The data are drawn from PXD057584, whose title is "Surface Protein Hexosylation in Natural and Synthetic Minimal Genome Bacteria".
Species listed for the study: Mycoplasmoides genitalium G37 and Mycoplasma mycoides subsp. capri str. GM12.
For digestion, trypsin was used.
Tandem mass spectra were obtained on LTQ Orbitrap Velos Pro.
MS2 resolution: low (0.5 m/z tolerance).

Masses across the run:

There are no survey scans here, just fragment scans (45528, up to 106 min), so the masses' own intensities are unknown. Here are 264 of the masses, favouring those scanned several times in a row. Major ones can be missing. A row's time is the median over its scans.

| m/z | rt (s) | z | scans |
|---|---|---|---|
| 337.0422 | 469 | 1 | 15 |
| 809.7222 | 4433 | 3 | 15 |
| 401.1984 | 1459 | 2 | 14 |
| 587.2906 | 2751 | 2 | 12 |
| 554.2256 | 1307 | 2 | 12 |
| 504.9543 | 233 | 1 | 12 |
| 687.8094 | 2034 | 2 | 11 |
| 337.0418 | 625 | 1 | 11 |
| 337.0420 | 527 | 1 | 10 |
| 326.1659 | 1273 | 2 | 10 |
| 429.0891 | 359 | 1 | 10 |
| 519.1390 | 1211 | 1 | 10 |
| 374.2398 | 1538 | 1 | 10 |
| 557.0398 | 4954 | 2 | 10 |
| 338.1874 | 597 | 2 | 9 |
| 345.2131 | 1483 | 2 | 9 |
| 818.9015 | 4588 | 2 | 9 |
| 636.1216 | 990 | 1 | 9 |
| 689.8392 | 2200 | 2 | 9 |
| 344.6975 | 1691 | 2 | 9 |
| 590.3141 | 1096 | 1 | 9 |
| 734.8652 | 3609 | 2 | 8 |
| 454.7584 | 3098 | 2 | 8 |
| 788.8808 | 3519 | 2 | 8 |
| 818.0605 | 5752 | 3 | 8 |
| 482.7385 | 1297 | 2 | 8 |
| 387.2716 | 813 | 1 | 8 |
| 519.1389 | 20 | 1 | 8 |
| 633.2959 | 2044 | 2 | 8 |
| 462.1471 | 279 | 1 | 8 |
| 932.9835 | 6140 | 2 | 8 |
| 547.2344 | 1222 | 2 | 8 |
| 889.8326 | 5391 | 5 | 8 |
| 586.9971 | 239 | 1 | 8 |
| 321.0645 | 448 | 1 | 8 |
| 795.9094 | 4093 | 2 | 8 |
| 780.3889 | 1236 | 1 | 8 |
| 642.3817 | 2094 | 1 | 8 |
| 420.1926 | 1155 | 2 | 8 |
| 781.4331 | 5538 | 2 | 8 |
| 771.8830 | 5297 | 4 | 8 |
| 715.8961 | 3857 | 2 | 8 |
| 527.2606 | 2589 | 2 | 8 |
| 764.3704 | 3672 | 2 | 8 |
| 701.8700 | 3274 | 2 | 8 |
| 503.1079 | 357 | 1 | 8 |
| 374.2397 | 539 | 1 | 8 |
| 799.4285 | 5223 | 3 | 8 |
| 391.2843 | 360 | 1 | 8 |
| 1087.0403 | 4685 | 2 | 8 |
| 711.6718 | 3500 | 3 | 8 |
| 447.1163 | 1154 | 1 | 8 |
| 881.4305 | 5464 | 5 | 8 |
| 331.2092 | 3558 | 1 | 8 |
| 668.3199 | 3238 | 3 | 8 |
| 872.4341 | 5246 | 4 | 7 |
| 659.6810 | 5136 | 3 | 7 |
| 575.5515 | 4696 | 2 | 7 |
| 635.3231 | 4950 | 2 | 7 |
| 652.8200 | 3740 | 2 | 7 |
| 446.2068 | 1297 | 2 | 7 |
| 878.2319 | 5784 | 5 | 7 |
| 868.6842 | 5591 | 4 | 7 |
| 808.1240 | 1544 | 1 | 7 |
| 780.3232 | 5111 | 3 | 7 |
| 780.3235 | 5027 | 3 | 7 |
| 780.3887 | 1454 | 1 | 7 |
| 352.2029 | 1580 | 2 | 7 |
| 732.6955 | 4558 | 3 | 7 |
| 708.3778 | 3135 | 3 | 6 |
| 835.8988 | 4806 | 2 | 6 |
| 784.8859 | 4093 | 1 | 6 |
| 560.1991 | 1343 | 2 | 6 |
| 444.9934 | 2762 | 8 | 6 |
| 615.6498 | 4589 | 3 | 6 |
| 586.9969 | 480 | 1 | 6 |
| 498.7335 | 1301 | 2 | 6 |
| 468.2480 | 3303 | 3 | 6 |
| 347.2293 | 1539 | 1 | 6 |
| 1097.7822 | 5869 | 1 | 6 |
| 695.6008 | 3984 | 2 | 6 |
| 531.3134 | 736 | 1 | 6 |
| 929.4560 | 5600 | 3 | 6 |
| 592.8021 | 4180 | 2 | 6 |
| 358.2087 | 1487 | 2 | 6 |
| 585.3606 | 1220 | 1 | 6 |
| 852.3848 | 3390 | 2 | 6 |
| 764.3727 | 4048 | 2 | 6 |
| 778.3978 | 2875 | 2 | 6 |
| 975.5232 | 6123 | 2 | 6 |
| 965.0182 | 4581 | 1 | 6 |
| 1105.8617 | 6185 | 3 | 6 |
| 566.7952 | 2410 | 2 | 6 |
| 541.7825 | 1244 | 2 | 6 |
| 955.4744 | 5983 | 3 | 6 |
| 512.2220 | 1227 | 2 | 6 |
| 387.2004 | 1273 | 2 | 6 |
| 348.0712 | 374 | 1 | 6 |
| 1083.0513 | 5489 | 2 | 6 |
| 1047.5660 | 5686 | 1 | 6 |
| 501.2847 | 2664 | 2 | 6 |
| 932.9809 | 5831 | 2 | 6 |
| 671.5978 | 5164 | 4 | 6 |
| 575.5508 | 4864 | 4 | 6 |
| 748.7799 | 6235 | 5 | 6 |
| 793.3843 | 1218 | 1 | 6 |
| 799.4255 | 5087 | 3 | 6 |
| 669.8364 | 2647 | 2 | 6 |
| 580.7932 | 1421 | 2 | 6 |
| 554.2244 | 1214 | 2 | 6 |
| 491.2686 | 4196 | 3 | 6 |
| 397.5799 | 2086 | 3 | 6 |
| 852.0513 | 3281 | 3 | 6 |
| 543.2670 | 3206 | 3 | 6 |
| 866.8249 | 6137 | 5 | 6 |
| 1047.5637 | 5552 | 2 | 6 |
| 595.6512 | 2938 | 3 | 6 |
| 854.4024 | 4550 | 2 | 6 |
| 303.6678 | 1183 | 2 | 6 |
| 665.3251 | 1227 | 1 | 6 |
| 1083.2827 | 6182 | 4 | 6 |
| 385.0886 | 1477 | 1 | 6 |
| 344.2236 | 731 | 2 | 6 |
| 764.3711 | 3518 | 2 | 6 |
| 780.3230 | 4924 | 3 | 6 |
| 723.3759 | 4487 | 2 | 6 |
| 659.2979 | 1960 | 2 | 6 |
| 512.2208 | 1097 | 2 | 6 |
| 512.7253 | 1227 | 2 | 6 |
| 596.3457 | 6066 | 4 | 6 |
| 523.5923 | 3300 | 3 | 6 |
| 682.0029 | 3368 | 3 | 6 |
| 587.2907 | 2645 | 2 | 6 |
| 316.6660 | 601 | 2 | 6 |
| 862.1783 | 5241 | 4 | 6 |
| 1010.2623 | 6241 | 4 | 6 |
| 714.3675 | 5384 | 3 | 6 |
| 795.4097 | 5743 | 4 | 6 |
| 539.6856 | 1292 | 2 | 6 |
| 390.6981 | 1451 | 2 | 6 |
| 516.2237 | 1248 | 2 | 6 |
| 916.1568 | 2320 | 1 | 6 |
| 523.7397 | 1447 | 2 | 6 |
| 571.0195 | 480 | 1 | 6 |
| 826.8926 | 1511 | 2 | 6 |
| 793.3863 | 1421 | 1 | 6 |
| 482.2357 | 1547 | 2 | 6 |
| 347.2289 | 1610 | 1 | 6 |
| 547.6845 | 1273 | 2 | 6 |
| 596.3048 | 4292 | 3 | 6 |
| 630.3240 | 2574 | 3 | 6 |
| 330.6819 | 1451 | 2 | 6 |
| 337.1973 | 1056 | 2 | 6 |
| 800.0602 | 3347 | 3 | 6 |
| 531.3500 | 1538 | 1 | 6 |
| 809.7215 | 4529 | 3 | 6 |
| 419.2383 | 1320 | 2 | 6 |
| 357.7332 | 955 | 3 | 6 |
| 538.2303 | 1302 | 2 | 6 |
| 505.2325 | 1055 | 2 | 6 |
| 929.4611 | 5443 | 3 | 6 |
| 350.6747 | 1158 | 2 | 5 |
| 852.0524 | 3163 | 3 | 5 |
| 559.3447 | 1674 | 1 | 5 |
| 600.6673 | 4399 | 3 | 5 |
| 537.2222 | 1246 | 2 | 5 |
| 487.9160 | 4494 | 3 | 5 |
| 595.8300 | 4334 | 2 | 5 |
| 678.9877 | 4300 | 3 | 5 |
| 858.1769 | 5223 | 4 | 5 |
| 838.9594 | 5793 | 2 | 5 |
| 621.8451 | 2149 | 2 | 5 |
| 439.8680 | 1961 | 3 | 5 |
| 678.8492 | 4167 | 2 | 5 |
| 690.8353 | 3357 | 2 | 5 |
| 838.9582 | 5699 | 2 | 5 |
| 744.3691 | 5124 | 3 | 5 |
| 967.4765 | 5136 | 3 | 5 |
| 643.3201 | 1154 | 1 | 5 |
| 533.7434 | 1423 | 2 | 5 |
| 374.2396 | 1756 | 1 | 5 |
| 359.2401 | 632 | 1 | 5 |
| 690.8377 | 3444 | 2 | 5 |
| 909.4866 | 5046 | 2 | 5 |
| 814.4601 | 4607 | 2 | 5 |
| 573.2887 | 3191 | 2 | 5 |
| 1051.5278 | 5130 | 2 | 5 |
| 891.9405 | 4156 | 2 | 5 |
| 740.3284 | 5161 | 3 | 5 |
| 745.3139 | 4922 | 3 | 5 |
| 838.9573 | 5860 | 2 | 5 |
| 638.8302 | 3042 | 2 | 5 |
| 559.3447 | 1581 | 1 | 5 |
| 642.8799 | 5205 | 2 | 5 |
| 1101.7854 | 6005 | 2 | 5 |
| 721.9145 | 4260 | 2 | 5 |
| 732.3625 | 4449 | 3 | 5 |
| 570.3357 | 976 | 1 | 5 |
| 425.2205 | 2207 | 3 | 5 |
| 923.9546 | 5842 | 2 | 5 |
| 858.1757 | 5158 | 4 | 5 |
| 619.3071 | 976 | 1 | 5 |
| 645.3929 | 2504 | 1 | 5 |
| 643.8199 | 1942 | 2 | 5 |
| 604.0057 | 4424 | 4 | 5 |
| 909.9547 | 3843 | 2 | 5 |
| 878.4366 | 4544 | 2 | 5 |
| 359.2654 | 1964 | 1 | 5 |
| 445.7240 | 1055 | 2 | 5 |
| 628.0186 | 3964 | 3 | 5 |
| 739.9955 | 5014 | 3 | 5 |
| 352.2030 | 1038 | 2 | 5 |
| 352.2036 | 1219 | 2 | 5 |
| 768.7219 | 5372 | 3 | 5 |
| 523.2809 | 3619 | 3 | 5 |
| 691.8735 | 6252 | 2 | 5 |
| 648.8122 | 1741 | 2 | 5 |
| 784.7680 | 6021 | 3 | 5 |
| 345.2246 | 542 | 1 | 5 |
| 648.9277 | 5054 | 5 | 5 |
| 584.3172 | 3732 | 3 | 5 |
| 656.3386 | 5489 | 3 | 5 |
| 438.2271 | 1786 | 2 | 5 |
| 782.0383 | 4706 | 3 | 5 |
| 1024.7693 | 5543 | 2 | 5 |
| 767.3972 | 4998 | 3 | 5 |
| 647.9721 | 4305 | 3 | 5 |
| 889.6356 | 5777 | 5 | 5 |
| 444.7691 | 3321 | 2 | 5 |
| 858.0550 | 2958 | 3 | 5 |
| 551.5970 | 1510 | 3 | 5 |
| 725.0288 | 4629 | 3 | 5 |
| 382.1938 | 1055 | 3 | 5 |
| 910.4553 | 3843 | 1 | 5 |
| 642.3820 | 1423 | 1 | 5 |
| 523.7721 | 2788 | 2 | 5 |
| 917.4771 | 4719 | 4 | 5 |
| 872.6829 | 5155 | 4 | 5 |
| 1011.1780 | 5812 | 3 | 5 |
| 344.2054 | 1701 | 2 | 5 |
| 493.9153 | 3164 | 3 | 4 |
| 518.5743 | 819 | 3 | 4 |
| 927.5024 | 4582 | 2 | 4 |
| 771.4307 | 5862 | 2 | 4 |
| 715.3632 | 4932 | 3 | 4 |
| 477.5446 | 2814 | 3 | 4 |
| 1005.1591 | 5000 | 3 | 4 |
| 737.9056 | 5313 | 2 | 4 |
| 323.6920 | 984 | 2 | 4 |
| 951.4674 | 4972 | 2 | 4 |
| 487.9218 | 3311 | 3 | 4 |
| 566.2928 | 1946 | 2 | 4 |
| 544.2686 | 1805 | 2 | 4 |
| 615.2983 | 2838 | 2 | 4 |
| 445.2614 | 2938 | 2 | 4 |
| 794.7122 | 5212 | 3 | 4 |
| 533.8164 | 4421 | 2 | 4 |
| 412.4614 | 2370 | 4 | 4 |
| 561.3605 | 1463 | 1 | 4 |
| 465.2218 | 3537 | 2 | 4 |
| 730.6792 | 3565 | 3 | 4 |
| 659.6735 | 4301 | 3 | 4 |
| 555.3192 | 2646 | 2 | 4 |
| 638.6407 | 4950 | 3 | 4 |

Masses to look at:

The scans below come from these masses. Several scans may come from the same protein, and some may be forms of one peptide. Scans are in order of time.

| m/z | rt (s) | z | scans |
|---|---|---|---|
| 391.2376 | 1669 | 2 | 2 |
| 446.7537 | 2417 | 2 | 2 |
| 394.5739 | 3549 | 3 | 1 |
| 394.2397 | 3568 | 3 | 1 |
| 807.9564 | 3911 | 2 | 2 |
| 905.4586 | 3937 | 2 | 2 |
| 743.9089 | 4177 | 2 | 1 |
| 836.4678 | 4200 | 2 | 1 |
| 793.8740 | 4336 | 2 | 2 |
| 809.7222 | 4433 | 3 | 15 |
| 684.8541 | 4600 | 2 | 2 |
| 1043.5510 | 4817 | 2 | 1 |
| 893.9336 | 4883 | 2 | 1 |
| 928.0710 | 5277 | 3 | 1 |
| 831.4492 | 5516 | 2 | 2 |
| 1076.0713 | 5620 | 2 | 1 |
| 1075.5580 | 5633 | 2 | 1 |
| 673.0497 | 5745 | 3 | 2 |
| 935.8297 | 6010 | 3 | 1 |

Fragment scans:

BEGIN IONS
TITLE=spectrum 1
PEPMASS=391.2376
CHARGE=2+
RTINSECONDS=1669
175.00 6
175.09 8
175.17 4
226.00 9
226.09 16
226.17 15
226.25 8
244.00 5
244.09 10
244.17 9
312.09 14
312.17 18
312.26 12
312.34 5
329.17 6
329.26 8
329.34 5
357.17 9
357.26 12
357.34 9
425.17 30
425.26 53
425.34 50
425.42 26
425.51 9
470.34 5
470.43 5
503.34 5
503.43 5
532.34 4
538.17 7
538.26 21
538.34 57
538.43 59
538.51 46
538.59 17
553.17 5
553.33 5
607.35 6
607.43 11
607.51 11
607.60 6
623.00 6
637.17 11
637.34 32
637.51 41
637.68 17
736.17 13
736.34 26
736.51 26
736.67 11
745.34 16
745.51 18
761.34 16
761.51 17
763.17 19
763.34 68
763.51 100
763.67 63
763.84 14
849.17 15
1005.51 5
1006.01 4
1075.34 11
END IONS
Leading candidate: GSVIIHR
How sure: likely, 80%
Could also be: none of these (unlikely, 20%)
Source protein: DUF2188 domain-containing protein (TS59_0089, A0AAE2EHE0, Mycoplasma mycoides), if the peptide is right
Identified fragments: y4 538.43; y3 425.26; y5 637.51; y2 312.17; b3-H2O 226.09; b4 357.26; b6 607.43; b3 244.09; a4 329.26; y1 175.09; b5 470.43

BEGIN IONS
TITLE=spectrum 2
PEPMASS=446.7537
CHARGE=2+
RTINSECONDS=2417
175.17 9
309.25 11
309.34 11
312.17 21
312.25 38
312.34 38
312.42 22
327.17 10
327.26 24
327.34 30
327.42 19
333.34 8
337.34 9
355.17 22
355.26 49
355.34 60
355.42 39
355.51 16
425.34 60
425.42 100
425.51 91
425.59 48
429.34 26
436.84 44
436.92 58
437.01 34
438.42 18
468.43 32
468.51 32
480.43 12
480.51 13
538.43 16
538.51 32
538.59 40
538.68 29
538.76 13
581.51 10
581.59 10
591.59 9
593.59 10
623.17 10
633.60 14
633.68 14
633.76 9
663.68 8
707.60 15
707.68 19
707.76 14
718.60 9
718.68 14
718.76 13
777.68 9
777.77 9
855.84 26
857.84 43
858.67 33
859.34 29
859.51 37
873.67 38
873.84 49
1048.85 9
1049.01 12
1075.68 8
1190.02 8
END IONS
Leading candidate: (-17.03)-QGSVIIHR
How sure: probable, 90%
Could also be: n/a
Source protein: DUF2188 domain-containing protein (TS59_0089, A0AAE2EHE0, Mycoplasma mycoides)
Identified fragments: y3 425.42; b4 355.34; y4 538.59; y2 312.25; b5 468.43; y6-NH3 707.68; b7 718.68; b6 581.59; b4-H2O 337.34; y1 175.17

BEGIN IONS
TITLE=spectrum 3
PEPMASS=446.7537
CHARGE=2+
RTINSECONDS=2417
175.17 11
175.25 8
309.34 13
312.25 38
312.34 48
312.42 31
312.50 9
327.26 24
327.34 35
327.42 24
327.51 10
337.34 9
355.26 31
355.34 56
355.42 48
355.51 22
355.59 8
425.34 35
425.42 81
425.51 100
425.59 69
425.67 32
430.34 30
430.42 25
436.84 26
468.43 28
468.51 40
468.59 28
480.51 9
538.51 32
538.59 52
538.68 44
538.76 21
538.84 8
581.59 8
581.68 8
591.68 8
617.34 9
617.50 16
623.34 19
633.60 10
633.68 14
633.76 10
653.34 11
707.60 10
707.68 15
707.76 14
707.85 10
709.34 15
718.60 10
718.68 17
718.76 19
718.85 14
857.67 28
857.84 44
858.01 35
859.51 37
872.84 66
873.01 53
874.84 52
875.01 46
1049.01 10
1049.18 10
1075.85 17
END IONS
The same precursor as scan 2 and at about the same time. Recurring here: that scan's b4, b5, b6, b7, y1, y2, y3 and y4.
Leading candidate: (-17.03)-QGSVIIHR
How sure: probable, 90%
Could also be: n/a
Source protein: DUF2188 domain-containing protein (TS59_0089, A0AAE2EHE0, Mycoplasma mycoides)
Identified fragments: y3 425.51; b4 355.34; y4 538.59; y2 312.34; b5 468.51; b7 718.76; y6-NH3 707.68; y1 175.17; b4-H2O 337.34; b6 581.59

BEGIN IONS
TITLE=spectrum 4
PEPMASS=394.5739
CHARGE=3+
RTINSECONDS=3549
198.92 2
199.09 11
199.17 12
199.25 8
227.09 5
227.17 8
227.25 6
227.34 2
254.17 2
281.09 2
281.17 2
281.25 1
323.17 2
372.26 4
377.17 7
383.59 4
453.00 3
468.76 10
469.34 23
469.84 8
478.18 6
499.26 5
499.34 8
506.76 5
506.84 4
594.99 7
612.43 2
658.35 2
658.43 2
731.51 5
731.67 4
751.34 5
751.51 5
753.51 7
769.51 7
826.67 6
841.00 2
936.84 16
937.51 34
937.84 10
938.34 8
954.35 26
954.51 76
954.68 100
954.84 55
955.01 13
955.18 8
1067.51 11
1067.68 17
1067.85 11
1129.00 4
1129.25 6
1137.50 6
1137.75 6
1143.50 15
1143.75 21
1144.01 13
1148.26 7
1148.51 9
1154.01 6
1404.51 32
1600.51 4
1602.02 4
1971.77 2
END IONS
Leading candidate: LIQLTISGAHK as its M+1 isotope
How sure: confident, 98%
Could also be: n/a
Source protein: Phosphoenolpyruvate-protein phosphotransferase (ptsI, A0AAE2EHF9, Mycoplasma mycoides)
Identified fragments: y9 954.68; y9-NH3 937.51; y10 1067.68; y9-H2O^2+ 468.76; a2 199.25; b2 227.17; y5 499.34; b7 769.51; y9^2+ 478.18; b7-H2O 751.51; y6 612.43

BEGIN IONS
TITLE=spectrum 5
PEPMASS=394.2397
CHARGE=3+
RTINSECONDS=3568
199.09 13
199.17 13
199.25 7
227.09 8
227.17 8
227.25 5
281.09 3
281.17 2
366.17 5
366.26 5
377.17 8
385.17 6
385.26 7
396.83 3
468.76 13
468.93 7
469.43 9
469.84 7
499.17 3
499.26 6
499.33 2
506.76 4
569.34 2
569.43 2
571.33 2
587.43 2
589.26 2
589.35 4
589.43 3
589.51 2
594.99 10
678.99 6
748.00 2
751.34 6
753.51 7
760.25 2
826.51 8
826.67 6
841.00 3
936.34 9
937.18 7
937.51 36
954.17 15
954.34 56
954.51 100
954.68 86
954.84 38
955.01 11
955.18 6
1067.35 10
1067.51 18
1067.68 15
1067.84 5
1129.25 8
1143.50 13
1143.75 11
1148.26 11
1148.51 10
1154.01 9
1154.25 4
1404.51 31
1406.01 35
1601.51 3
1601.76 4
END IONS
Leading candidate: LIQLTISGAHK
How sure: probable, 95%
Could also be: n/a
Source protein: Phosphoenolpyruvate-protein phosphotransferase (ptsI, A0AAE2EHF9, Mycoplasma mycoides)
Identified fragments: y9 954.51; y9-NH3 937.51; y10 1067.51; a2 199.17; y9-H2O^2+ 468.76; y8 or b8 826.51; b2 227.17; b7^2+ 385.26; y5 499.26; b5 569.34

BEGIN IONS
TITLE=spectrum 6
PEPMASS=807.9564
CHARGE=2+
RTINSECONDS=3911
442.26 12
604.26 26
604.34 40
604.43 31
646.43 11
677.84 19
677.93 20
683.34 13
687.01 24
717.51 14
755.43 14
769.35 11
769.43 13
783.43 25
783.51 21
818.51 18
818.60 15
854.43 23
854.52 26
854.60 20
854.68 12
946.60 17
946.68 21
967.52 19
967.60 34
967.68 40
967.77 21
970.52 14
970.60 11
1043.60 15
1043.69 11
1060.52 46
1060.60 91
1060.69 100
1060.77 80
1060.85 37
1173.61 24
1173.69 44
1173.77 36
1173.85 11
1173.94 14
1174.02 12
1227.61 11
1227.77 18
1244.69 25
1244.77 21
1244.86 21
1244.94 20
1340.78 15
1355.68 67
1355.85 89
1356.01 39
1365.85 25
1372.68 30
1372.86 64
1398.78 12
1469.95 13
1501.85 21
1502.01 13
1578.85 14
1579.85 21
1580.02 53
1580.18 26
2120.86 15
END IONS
Leading candidate: LEQAINQTITDLKK
How sure: confident, 99%
Could also be: n/a
Source protein: Phosphoenolpyruvate-protein phosphotransferase (ptsI, A0AAE2EHF9, Mycoplasma mycoides)
Identified fragments: y9 1060.69; y12 1372.86; y10 1173.69; y5 604.34; y11 1244.69; y12^2+ 687.01; y8 946.68; y13 1501.85; y12-H2O^2+ 677.93; y7 818.51; y9-NH3 1043.60; b12 1340.78; y6 717.51; a7 769.43; b4 442.26; b11 1227.61

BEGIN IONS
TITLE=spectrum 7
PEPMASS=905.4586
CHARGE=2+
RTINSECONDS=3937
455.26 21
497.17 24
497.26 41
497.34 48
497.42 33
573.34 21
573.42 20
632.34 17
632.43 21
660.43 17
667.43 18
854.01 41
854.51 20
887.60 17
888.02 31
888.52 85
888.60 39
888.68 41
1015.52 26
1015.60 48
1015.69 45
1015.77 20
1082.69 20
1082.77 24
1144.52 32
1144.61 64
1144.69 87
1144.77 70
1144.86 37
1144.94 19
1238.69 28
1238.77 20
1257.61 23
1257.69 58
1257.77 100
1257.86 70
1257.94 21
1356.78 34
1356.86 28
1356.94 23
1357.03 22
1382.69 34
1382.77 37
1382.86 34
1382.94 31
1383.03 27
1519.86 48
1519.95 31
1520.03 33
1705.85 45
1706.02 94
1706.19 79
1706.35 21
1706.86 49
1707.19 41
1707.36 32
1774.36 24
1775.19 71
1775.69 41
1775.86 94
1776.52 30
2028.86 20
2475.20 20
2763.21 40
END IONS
Leading candidate: not identified

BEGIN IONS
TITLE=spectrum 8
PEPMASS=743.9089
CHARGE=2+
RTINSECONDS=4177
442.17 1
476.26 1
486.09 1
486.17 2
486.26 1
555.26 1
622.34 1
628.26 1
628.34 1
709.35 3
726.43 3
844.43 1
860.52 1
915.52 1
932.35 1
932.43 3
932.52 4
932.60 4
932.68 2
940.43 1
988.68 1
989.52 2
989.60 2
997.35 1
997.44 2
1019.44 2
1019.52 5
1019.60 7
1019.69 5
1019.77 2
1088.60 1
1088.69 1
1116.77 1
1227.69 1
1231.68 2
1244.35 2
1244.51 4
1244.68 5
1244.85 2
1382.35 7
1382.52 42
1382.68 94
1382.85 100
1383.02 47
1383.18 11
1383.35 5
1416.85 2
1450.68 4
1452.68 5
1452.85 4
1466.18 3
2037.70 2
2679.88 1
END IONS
Relative to scan 6, the neutral mass is about 128.10 Da lighter. Shifted by that mass: that scan's y5 to 476.26 (y4 here), y9 to 932.60 (y8 here), y12 to 1244.68 (y11 here).
Leading candidate: LEQAINQTITDLK
How sure: probable, 90%
Could also be: n/a
Source protein: Phosphoenolpyruvate-protein phosphotransferase (ptsI, A0AAE2EHF9, Mycoplasma mycoides)
Identified fragments: y11 1244.68; y8 932.60; y4 476.26

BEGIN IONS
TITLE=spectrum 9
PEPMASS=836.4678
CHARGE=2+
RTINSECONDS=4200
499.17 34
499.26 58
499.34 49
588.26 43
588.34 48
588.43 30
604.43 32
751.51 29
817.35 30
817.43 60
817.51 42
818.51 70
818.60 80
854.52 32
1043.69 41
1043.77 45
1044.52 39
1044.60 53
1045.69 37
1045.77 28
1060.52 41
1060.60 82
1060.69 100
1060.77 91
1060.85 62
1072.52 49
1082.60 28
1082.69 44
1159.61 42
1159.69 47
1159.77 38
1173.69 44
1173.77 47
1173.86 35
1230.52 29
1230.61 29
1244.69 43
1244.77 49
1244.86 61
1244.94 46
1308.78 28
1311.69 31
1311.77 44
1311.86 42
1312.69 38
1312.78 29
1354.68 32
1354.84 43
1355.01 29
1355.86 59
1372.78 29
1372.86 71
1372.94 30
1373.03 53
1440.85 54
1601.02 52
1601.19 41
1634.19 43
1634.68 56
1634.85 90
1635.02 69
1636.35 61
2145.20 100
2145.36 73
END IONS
Leading candidate: (+57.02)-LEQAINQTITDLKK
How sure: unlikely, 35%
Could also be: none of these (likely, 65%)
Source protein: Phosphoenolpyruvate-protein phosphotransferase (ptsI, A0AAE2EHF9, Mycoplasma mycoides), if the peptide is right
Identified fragments: y9 1060.69; y7 818.60; y12 1372.86; y11 1244.86; b4 499.26; y10 1173.77; y5 604.43; b7 854.52; y13^2+ 751.51; y12-H2O 1355.01

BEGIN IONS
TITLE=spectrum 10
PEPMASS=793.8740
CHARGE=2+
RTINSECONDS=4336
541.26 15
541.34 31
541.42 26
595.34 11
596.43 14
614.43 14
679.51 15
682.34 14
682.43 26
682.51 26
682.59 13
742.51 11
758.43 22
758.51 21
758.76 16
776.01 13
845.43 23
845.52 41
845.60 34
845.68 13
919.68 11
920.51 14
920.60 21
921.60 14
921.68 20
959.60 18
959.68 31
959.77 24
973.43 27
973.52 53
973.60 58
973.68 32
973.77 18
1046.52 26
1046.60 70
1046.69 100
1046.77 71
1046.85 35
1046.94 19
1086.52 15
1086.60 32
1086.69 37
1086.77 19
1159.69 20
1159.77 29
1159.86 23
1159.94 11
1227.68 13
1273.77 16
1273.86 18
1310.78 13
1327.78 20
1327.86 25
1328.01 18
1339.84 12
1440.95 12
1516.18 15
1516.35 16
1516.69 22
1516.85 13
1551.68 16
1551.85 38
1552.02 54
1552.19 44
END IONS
Leading candidate: GTNDLIQYSFASDR
How sure: possible, 55%
Could also be: none of these (possible, 45%)
Source protein: Phosphoenolpyruvate-protein phosphotransferase (ptsI, A0AAE2EHF9, Mycoplasma mycoides), if the peptide is right
Identified fragments: y8 973.60; y7 845.52; y9 1086.69; y6 682.43; b6 614.43; b6-H2O 596.43; b7 742.51; y5 595.34

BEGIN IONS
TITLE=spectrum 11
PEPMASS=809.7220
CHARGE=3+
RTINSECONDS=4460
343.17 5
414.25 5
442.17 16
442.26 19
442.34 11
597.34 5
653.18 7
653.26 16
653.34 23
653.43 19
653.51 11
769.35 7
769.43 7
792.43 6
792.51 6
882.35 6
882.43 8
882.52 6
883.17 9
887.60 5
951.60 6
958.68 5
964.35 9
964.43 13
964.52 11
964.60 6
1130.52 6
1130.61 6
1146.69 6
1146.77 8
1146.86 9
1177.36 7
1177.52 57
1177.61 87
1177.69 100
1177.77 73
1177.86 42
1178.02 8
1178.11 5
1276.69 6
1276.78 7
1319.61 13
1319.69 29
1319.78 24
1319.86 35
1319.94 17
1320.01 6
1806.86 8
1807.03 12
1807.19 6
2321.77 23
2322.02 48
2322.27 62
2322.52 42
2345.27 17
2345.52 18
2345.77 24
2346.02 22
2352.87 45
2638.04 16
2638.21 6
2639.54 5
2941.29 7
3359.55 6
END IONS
Leading candidate: none found

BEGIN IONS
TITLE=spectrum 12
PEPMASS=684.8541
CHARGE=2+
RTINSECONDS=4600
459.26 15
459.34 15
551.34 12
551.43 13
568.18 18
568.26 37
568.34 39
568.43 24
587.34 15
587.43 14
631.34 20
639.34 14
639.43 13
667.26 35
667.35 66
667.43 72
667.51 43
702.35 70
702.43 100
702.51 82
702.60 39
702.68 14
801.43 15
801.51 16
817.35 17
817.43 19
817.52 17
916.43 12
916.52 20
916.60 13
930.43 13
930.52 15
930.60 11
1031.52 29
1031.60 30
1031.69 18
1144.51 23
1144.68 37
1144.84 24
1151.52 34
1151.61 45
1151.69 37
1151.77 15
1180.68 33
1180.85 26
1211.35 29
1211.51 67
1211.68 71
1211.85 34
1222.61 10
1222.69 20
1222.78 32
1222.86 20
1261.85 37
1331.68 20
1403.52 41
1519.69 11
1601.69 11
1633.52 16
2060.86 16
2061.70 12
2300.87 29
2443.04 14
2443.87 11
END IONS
Leading candidate: (-17.03)-QLIDDVDQQIAK
How sure: probable, 90%
Could also be: n/a
Source protein: Phosphoenolpyruvate-protein phosphotransferase (ptsI, A0AAE2EHF9, Mycoplasma mycoides)
Identified fragments: y6 702.43; b6 667.43; b10 1151.61; b5 568.34; y10 1144.68; b11 1222.78; y9 1031.60; y8 916.52; y7 801.51; y5 587.34; y4 459.34; a6 639.34; b5-NH3 551.43

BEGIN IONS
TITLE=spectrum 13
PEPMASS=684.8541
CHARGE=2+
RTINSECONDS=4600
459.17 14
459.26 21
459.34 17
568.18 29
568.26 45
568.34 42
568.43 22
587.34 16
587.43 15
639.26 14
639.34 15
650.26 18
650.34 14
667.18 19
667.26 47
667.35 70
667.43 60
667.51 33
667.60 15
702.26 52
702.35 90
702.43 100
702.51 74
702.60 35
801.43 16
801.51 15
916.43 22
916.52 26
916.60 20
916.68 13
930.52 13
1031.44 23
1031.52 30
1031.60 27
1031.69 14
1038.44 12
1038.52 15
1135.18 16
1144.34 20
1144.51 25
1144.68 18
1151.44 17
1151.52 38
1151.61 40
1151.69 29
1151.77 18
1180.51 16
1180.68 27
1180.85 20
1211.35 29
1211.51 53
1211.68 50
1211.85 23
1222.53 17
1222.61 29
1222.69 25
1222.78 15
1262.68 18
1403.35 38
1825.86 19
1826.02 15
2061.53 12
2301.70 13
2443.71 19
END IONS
The same precursor as scan 12 and at about the same time. Recurring here: that scan's b11, y4, y5, y6, y7, y8, y9 and y10.
Leading candidate: (-17.03)-QLIDDVDQQIAK
How sure: confident, 99%
Could also be: n/a
Source protein: Phosphoenolpyruvate-protein phosphotransferase (ptsI, A0AAE2EHF9, Mycoplasma mycoides)
Identified fragments: y6 702.43; b6 667.35; b5 568.26; b10 1151.61; y9 1031.52; b11 1222.61; y8 916.52; y10 1144.51; y4 459.26; b6-NH3 650.26; y5 587.34; y7 801.43; b9 1038.52; a6 639.34

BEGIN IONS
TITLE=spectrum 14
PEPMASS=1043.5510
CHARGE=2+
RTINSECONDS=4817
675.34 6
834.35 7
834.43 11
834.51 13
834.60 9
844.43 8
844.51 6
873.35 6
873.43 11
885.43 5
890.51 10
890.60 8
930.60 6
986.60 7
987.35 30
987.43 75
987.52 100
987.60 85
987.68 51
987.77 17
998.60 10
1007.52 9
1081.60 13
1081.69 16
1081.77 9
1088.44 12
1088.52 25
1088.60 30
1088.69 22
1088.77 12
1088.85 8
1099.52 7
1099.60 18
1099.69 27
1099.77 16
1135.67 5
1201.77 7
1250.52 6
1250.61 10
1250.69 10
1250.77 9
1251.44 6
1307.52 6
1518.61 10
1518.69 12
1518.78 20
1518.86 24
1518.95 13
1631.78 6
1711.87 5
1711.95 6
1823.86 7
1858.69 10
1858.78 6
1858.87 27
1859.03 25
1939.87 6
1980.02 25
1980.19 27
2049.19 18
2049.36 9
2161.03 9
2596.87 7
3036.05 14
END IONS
Leading candidate: EVIIISDDLTPSQTAQLN(+0.98)K
How sure: likely, 80%
Could also be: EVIIISDDLTPSQTAQ(+0.98)LNK (unlikely, 15%)
Localization is not certain.
Source protein: Phosphoenolpyruvate-protein phosphotransferase (ptsI, A0AAE2EHF9, Mycoplasma mycoides)
Identified fragments for the leading candidate: y9 987.52; y10 1088.60; b10 1099.69; y14 1518.86; b10-H2O 1081.69; y8-NH3 or y16^2+ 873.43; y8 890.51; b9 998.60; y11 1201.77; b16 1711.95; y15 1631.78; y6 675.34; b18 1939.87; b8 885.43

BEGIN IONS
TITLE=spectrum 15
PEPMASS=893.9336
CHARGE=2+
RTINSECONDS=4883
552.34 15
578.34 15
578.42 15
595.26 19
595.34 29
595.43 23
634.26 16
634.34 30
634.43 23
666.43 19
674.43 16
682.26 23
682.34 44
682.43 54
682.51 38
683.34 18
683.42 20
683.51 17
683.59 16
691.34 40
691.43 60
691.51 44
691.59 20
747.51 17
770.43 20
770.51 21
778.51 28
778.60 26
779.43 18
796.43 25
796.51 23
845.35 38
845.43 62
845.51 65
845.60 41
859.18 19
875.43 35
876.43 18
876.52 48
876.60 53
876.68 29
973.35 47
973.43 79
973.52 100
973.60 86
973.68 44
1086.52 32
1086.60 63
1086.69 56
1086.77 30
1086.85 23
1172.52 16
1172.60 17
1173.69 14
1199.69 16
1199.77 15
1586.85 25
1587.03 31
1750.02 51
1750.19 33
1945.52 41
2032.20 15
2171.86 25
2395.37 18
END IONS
Leading candidate: SIGTNDLIQYSFASDR
How sure: probable, 90%
Could also be: n/a
Source protein: Phosphoenolpyruvate-protein phosphotransferase (ptsI, A0AAE2EHF9, Mycoplasma mycoides)
Identified fragments: y8 973.52; y7 845.51; y9 1086.60; y6 682.43; y14 1587.03; y5 595.34; b8-H2O 796.43; y10 1199.69; y5-NH3 578.34

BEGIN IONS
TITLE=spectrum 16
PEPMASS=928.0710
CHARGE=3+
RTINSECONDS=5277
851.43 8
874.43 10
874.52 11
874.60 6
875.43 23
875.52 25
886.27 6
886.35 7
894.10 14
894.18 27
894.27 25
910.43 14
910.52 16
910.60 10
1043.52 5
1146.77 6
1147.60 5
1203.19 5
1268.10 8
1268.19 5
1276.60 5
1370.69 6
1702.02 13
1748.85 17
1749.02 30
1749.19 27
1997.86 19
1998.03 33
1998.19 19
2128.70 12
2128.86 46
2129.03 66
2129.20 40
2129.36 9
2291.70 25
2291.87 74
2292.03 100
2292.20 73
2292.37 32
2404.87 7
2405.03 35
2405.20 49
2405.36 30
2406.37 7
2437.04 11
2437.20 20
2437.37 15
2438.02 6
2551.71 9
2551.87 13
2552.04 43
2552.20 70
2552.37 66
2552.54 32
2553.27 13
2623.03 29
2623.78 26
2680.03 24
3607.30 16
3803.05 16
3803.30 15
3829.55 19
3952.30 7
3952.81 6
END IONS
Leading candidate: TEFLYMNNDHFPTEEEQFEAYK
How sure: probable, 90%
Could also be: n/a
Source protein: Phosphoenolpyruvate-protein phosphotransferase (ptsI, A0AAE2EHF9, Mycoplasma mycoides)
Identified fragments: y18 2292.03; y20 2552.20; y17 2129.03; y19 2405.20; y16 or b16 1997.86; y20^3+ 851.43; y18^2+ 1146.77; y11 1370.69; y8 1043.52; y20^2+ 1276.60; y19^2+ 1203.19

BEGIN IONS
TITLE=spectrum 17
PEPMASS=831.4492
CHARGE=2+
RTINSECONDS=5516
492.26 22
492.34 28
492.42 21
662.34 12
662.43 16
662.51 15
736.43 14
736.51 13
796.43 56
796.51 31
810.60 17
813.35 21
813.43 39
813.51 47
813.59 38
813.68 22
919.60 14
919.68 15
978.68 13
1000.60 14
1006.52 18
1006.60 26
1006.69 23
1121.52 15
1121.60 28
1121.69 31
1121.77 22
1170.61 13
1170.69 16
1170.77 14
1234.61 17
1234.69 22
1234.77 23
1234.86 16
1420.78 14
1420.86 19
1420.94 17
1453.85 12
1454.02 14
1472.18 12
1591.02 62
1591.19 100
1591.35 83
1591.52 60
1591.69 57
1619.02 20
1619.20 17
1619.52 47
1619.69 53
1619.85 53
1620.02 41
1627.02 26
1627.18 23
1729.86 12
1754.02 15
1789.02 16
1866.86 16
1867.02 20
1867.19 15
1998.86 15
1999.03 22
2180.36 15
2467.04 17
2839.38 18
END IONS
Leading candidate: IQSVLDSGAEGIGLFR
How sure: likely, 80%
Could also be: none of these (unlikely, 20%)
Source protein: Phosphoenolpyruvate-protein phosphotransferase (ptsI, A0AAE2EHF9, Mycoplasma mycoides), if the peptide is right
Identified fragments: y11 1121.69; y4 492.34; y10 1006.60; y12 1234.77; y14 1420.86; b12 1170.69; y6 662.43; y9 919.68; b10 1000.60

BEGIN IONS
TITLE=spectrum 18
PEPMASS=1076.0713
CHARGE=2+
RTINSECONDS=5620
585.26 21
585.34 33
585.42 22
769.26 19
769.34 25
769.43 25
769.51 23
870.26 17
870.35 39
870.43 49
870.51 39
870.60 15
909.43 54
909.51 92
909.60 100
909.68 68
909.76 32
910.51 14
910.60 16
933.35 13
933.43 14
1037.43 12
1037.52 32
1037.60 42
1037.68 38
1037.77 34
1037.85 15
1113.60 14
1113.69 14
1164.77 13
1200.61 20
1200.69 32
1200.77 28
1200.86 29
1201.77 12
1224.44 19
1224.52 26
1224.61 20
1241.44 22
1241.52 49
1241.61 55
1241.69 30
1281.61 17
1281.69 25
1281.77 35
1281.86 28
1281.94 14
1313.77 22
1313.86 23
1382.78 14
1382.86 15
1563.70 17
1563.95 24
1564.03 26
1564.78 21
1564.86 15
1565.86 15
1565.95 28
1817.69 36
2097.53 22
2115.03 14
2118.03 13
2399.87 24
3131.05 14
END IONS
Leading candidate: MNQNVSYLYQPLNPSLLR as its M+1 isotope
How sure: likely, 80%
Could also be: none of these (unlikely, 20%)
Source protein: Phosphoenolpyruvate-protein phosphotransferase (ptsI, A0AAE2EHF9, Mycoplasma mycoides), if the peptide is right
Identified fragments: y8 909.60; b10 1241.61; y9 1037.60; y5 585.34; y10 1200.69; b13 1565.95; y13 1564.03; b10-NH3 1224.52; y11 1313.86; b8-NH3 933.43; b9 1113.60

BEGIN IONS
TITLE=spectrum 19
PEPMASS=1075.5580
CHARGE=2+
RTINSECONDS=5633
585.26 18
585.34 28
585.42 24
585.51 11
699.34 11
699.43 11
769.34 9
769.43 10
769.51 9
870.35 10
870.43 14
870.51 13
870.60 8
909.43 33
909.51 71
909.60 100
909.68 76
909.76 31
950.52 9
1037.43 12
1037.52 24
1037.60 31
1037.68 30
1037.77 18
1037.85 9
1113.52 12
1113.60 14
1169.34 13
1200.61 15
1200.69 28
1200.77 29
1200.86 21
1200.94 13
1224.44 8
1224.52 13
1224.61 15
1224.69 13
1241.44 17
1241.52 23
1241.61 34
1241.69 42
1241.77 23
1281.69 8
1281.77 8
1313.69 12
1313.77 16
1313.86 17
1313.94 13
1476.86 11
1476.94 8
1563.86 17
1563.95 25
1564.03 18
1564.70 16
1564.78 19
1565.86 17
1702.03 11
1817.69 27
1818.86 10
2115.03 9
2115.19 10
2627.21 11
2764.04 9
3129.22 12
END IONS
Leading candidate: MNQNVSYLYQPLNPSLLR
How sure: probable, 90%
Could also be: n/a
Source protein: Phosphoenolpyruvate-protein phosphotransferase (ptsI, A0AAE2EHF9, Mycoplasma mycoides)
Identified fragments: y8 909.60; b10 1241.69; y9 1037.60; y10 1200.77; y5 585.34; y13 1563.95; y11 1313.86; b10-NH3 1224.61; b9 1113.60; y6 699.43; y12 1476.86; b8 950.52

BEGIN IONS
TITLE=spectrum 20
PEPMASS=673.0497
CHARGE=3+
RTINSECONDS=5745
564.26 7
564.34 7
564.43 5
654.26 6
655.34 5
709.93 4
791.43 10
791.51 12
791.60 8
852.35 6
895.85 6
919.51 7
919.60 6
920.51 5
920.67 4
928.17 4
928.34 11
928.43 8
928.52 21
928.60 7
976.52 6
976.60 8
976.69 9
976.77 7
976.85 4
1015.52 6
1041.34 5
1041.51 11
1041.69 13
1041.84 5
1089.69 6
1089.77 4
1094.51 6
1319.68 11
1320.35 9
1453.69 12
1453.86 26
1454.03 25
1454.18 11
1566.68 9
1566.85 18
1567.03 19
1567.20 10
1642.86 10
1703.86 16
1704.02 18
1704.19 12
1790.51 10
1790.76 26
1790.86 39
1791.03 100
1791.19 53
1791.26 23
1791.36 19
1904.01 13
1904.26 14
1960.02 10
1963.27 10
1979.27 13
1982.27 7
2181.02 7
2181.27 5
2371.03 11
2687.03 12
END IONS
Leading candidate: IISHILGLEIHDLSTIDK
How sure: confident, 99%
Could also be: n/a
Source protein: Phosphoenolpyruvate-protein phosphotransferase (ptsI, A0AAE2EHF9, Mycoplasma mycoides)
Identified fragments: y16 1791.03; y13 1453.86; y8 928.52; y14 1567.03; y15 1704.02; y17 1904.26; y9 1041.69; y7 791.51; b15 1642.86; b9 976.69; b5 564.34; y15^2+ 852.35; b10 1089.69

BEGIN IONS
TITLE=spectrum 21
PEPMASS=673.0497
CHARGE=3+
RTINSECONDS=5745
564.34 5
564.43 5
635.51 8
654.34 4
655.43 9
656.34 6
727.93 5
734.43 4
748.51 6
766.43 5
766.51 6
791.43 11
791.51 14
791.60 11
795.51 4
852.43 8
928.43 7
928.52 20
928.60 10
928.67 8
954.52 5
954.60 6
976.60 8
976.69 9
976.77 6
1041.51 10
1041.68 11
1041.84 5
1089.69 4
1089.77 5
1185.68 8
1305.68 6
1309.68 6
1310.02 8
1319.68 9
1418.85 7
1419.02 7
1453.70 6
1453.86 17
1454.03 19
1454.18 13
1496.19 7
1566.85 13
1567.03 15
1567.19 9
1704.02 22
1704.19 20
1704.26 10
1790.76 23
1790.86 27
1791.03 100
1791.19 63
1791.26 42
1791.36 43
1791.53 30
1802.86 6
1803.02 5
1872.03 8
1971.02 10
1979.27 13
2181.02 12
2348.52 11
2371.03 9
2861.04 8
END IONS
The same precursor as scan 20 and at about the same time. Recurring here: that scan's y7, y8, y9, y13, y14, y15, y15^2+ and y16.
Leading candidate: IISHILGLEIHDLSTIDK
How sure: confident, 99%
Could also be: n/a
Source protein: Phosphoenolpyruvate-protein phosphotransferase (ptsI, A0AAE2EHF9, Mycoplasma mycoides)
Identified fragments: y16 1791.03; y15 1704.02; y8 928.52; y13 1454.03; y14 1567.03; y7 791.51; y9 1041.68; b9 976.69; y15^2+ 852.43; y17^3+ 635.51; b5 564.34; b10 1089.77; b7 734.43

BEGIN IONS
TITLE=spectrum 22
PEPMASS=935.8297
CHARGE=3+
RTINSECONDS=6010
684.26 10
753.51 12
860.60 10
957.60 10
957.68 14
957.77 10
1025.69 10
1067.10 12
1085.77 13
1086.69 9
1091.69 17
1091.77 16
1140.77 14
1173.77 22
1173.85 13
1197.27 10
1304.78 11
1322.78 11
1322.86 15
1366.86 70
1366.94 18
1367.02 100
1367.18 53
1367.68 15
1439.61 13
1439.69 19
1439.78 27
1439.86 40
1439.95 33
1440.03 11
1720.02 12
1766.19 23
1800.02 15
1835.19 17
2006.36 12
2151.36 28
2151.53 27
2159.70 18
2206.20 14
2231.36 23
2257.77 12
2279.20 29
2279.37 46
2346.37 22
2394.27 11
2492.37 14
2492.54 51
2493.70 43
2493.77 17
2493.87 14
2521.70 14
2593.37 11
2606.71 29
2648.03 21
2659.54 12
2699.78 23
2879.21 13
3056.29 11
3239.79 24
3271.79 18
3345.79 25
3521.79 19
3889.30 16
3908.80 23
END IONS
Leading candidate: unknown

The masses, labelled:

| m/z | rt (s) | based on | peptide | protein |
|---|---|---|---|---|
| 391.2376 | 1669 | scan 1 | GSVIIHR (uncertain) | DUF2188 domain-containing protein (A0AAE2EHE0), if the peptide is right |
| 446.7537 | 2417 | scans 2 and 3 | (-17.03)-QGSVIIHR | DUF2188 domain-containing protein (A0AAE2EHE0) |
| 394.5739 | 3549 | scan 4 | LIQLTISGAHK as its M+1 isotope | ptsI |
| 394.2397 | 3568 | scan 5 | LIQLTISGAHK | ptsI |
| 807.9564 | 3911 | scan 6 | LEQAINQTITDLKK | ptsI |
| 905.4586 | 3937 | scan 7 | no label | - |
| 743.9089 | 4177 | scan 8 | LEQAINQTITDLK | ptsI |
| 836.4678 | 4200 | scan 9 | (+57.02)-LEQAINQTITDLKK (only a guess) | ptsI, if the peptide is right |
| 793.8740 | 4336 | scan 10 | GTNDLIQYSFASDR (uncertain) | ptsI, if the peptide is right |
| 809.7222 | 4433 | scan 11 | no label | - |
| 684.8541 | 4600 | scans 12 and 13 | (-17.03)-QLIDDVDQQIAK | ptsI |
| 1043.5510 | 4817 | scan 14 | EVIIISDDLTPSQTAQLN(+0.98)K (site uncertain) | ptsI |
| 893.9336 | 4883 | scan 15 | SIGTNDLIQYSFASDR | ptsI |
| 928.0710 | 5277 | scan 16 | TEFLYMNNDHFPTEEEQFEAYK | ptsI |
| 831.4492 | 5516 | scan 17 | IQSVLDSGAEGIGLFR (uncertain) | ptsI, if the peptide is right |
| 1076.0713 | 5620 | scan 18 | MNQNVSYLYQPLNPSLLR as its M+1 isotope (uncertain) | ptsI, if the peptide is right |
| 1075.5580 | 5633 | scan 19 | MNQNVSYLYQPLNPSLLR | ptsI |
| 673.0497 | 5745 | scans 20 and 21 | IISHILGLEIHDLSTIDK | ptsI |
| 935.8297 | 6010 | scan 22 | no label | - |

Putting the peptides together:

- Scans 4, 5, 6, 8, 12, 13, 14, 15, 16, 19, 20 and 21: 9 peptides of Phosphoenolpyruvate-protein phosphotransferase (ptsI, A0AAE2EHF9, Mycoplasma mycoides). These scans cover residues 32-57, 138-174, 298-319 and 450-494 of its 573 residues. Scans 9, 10, 17 and 18 may belong here too.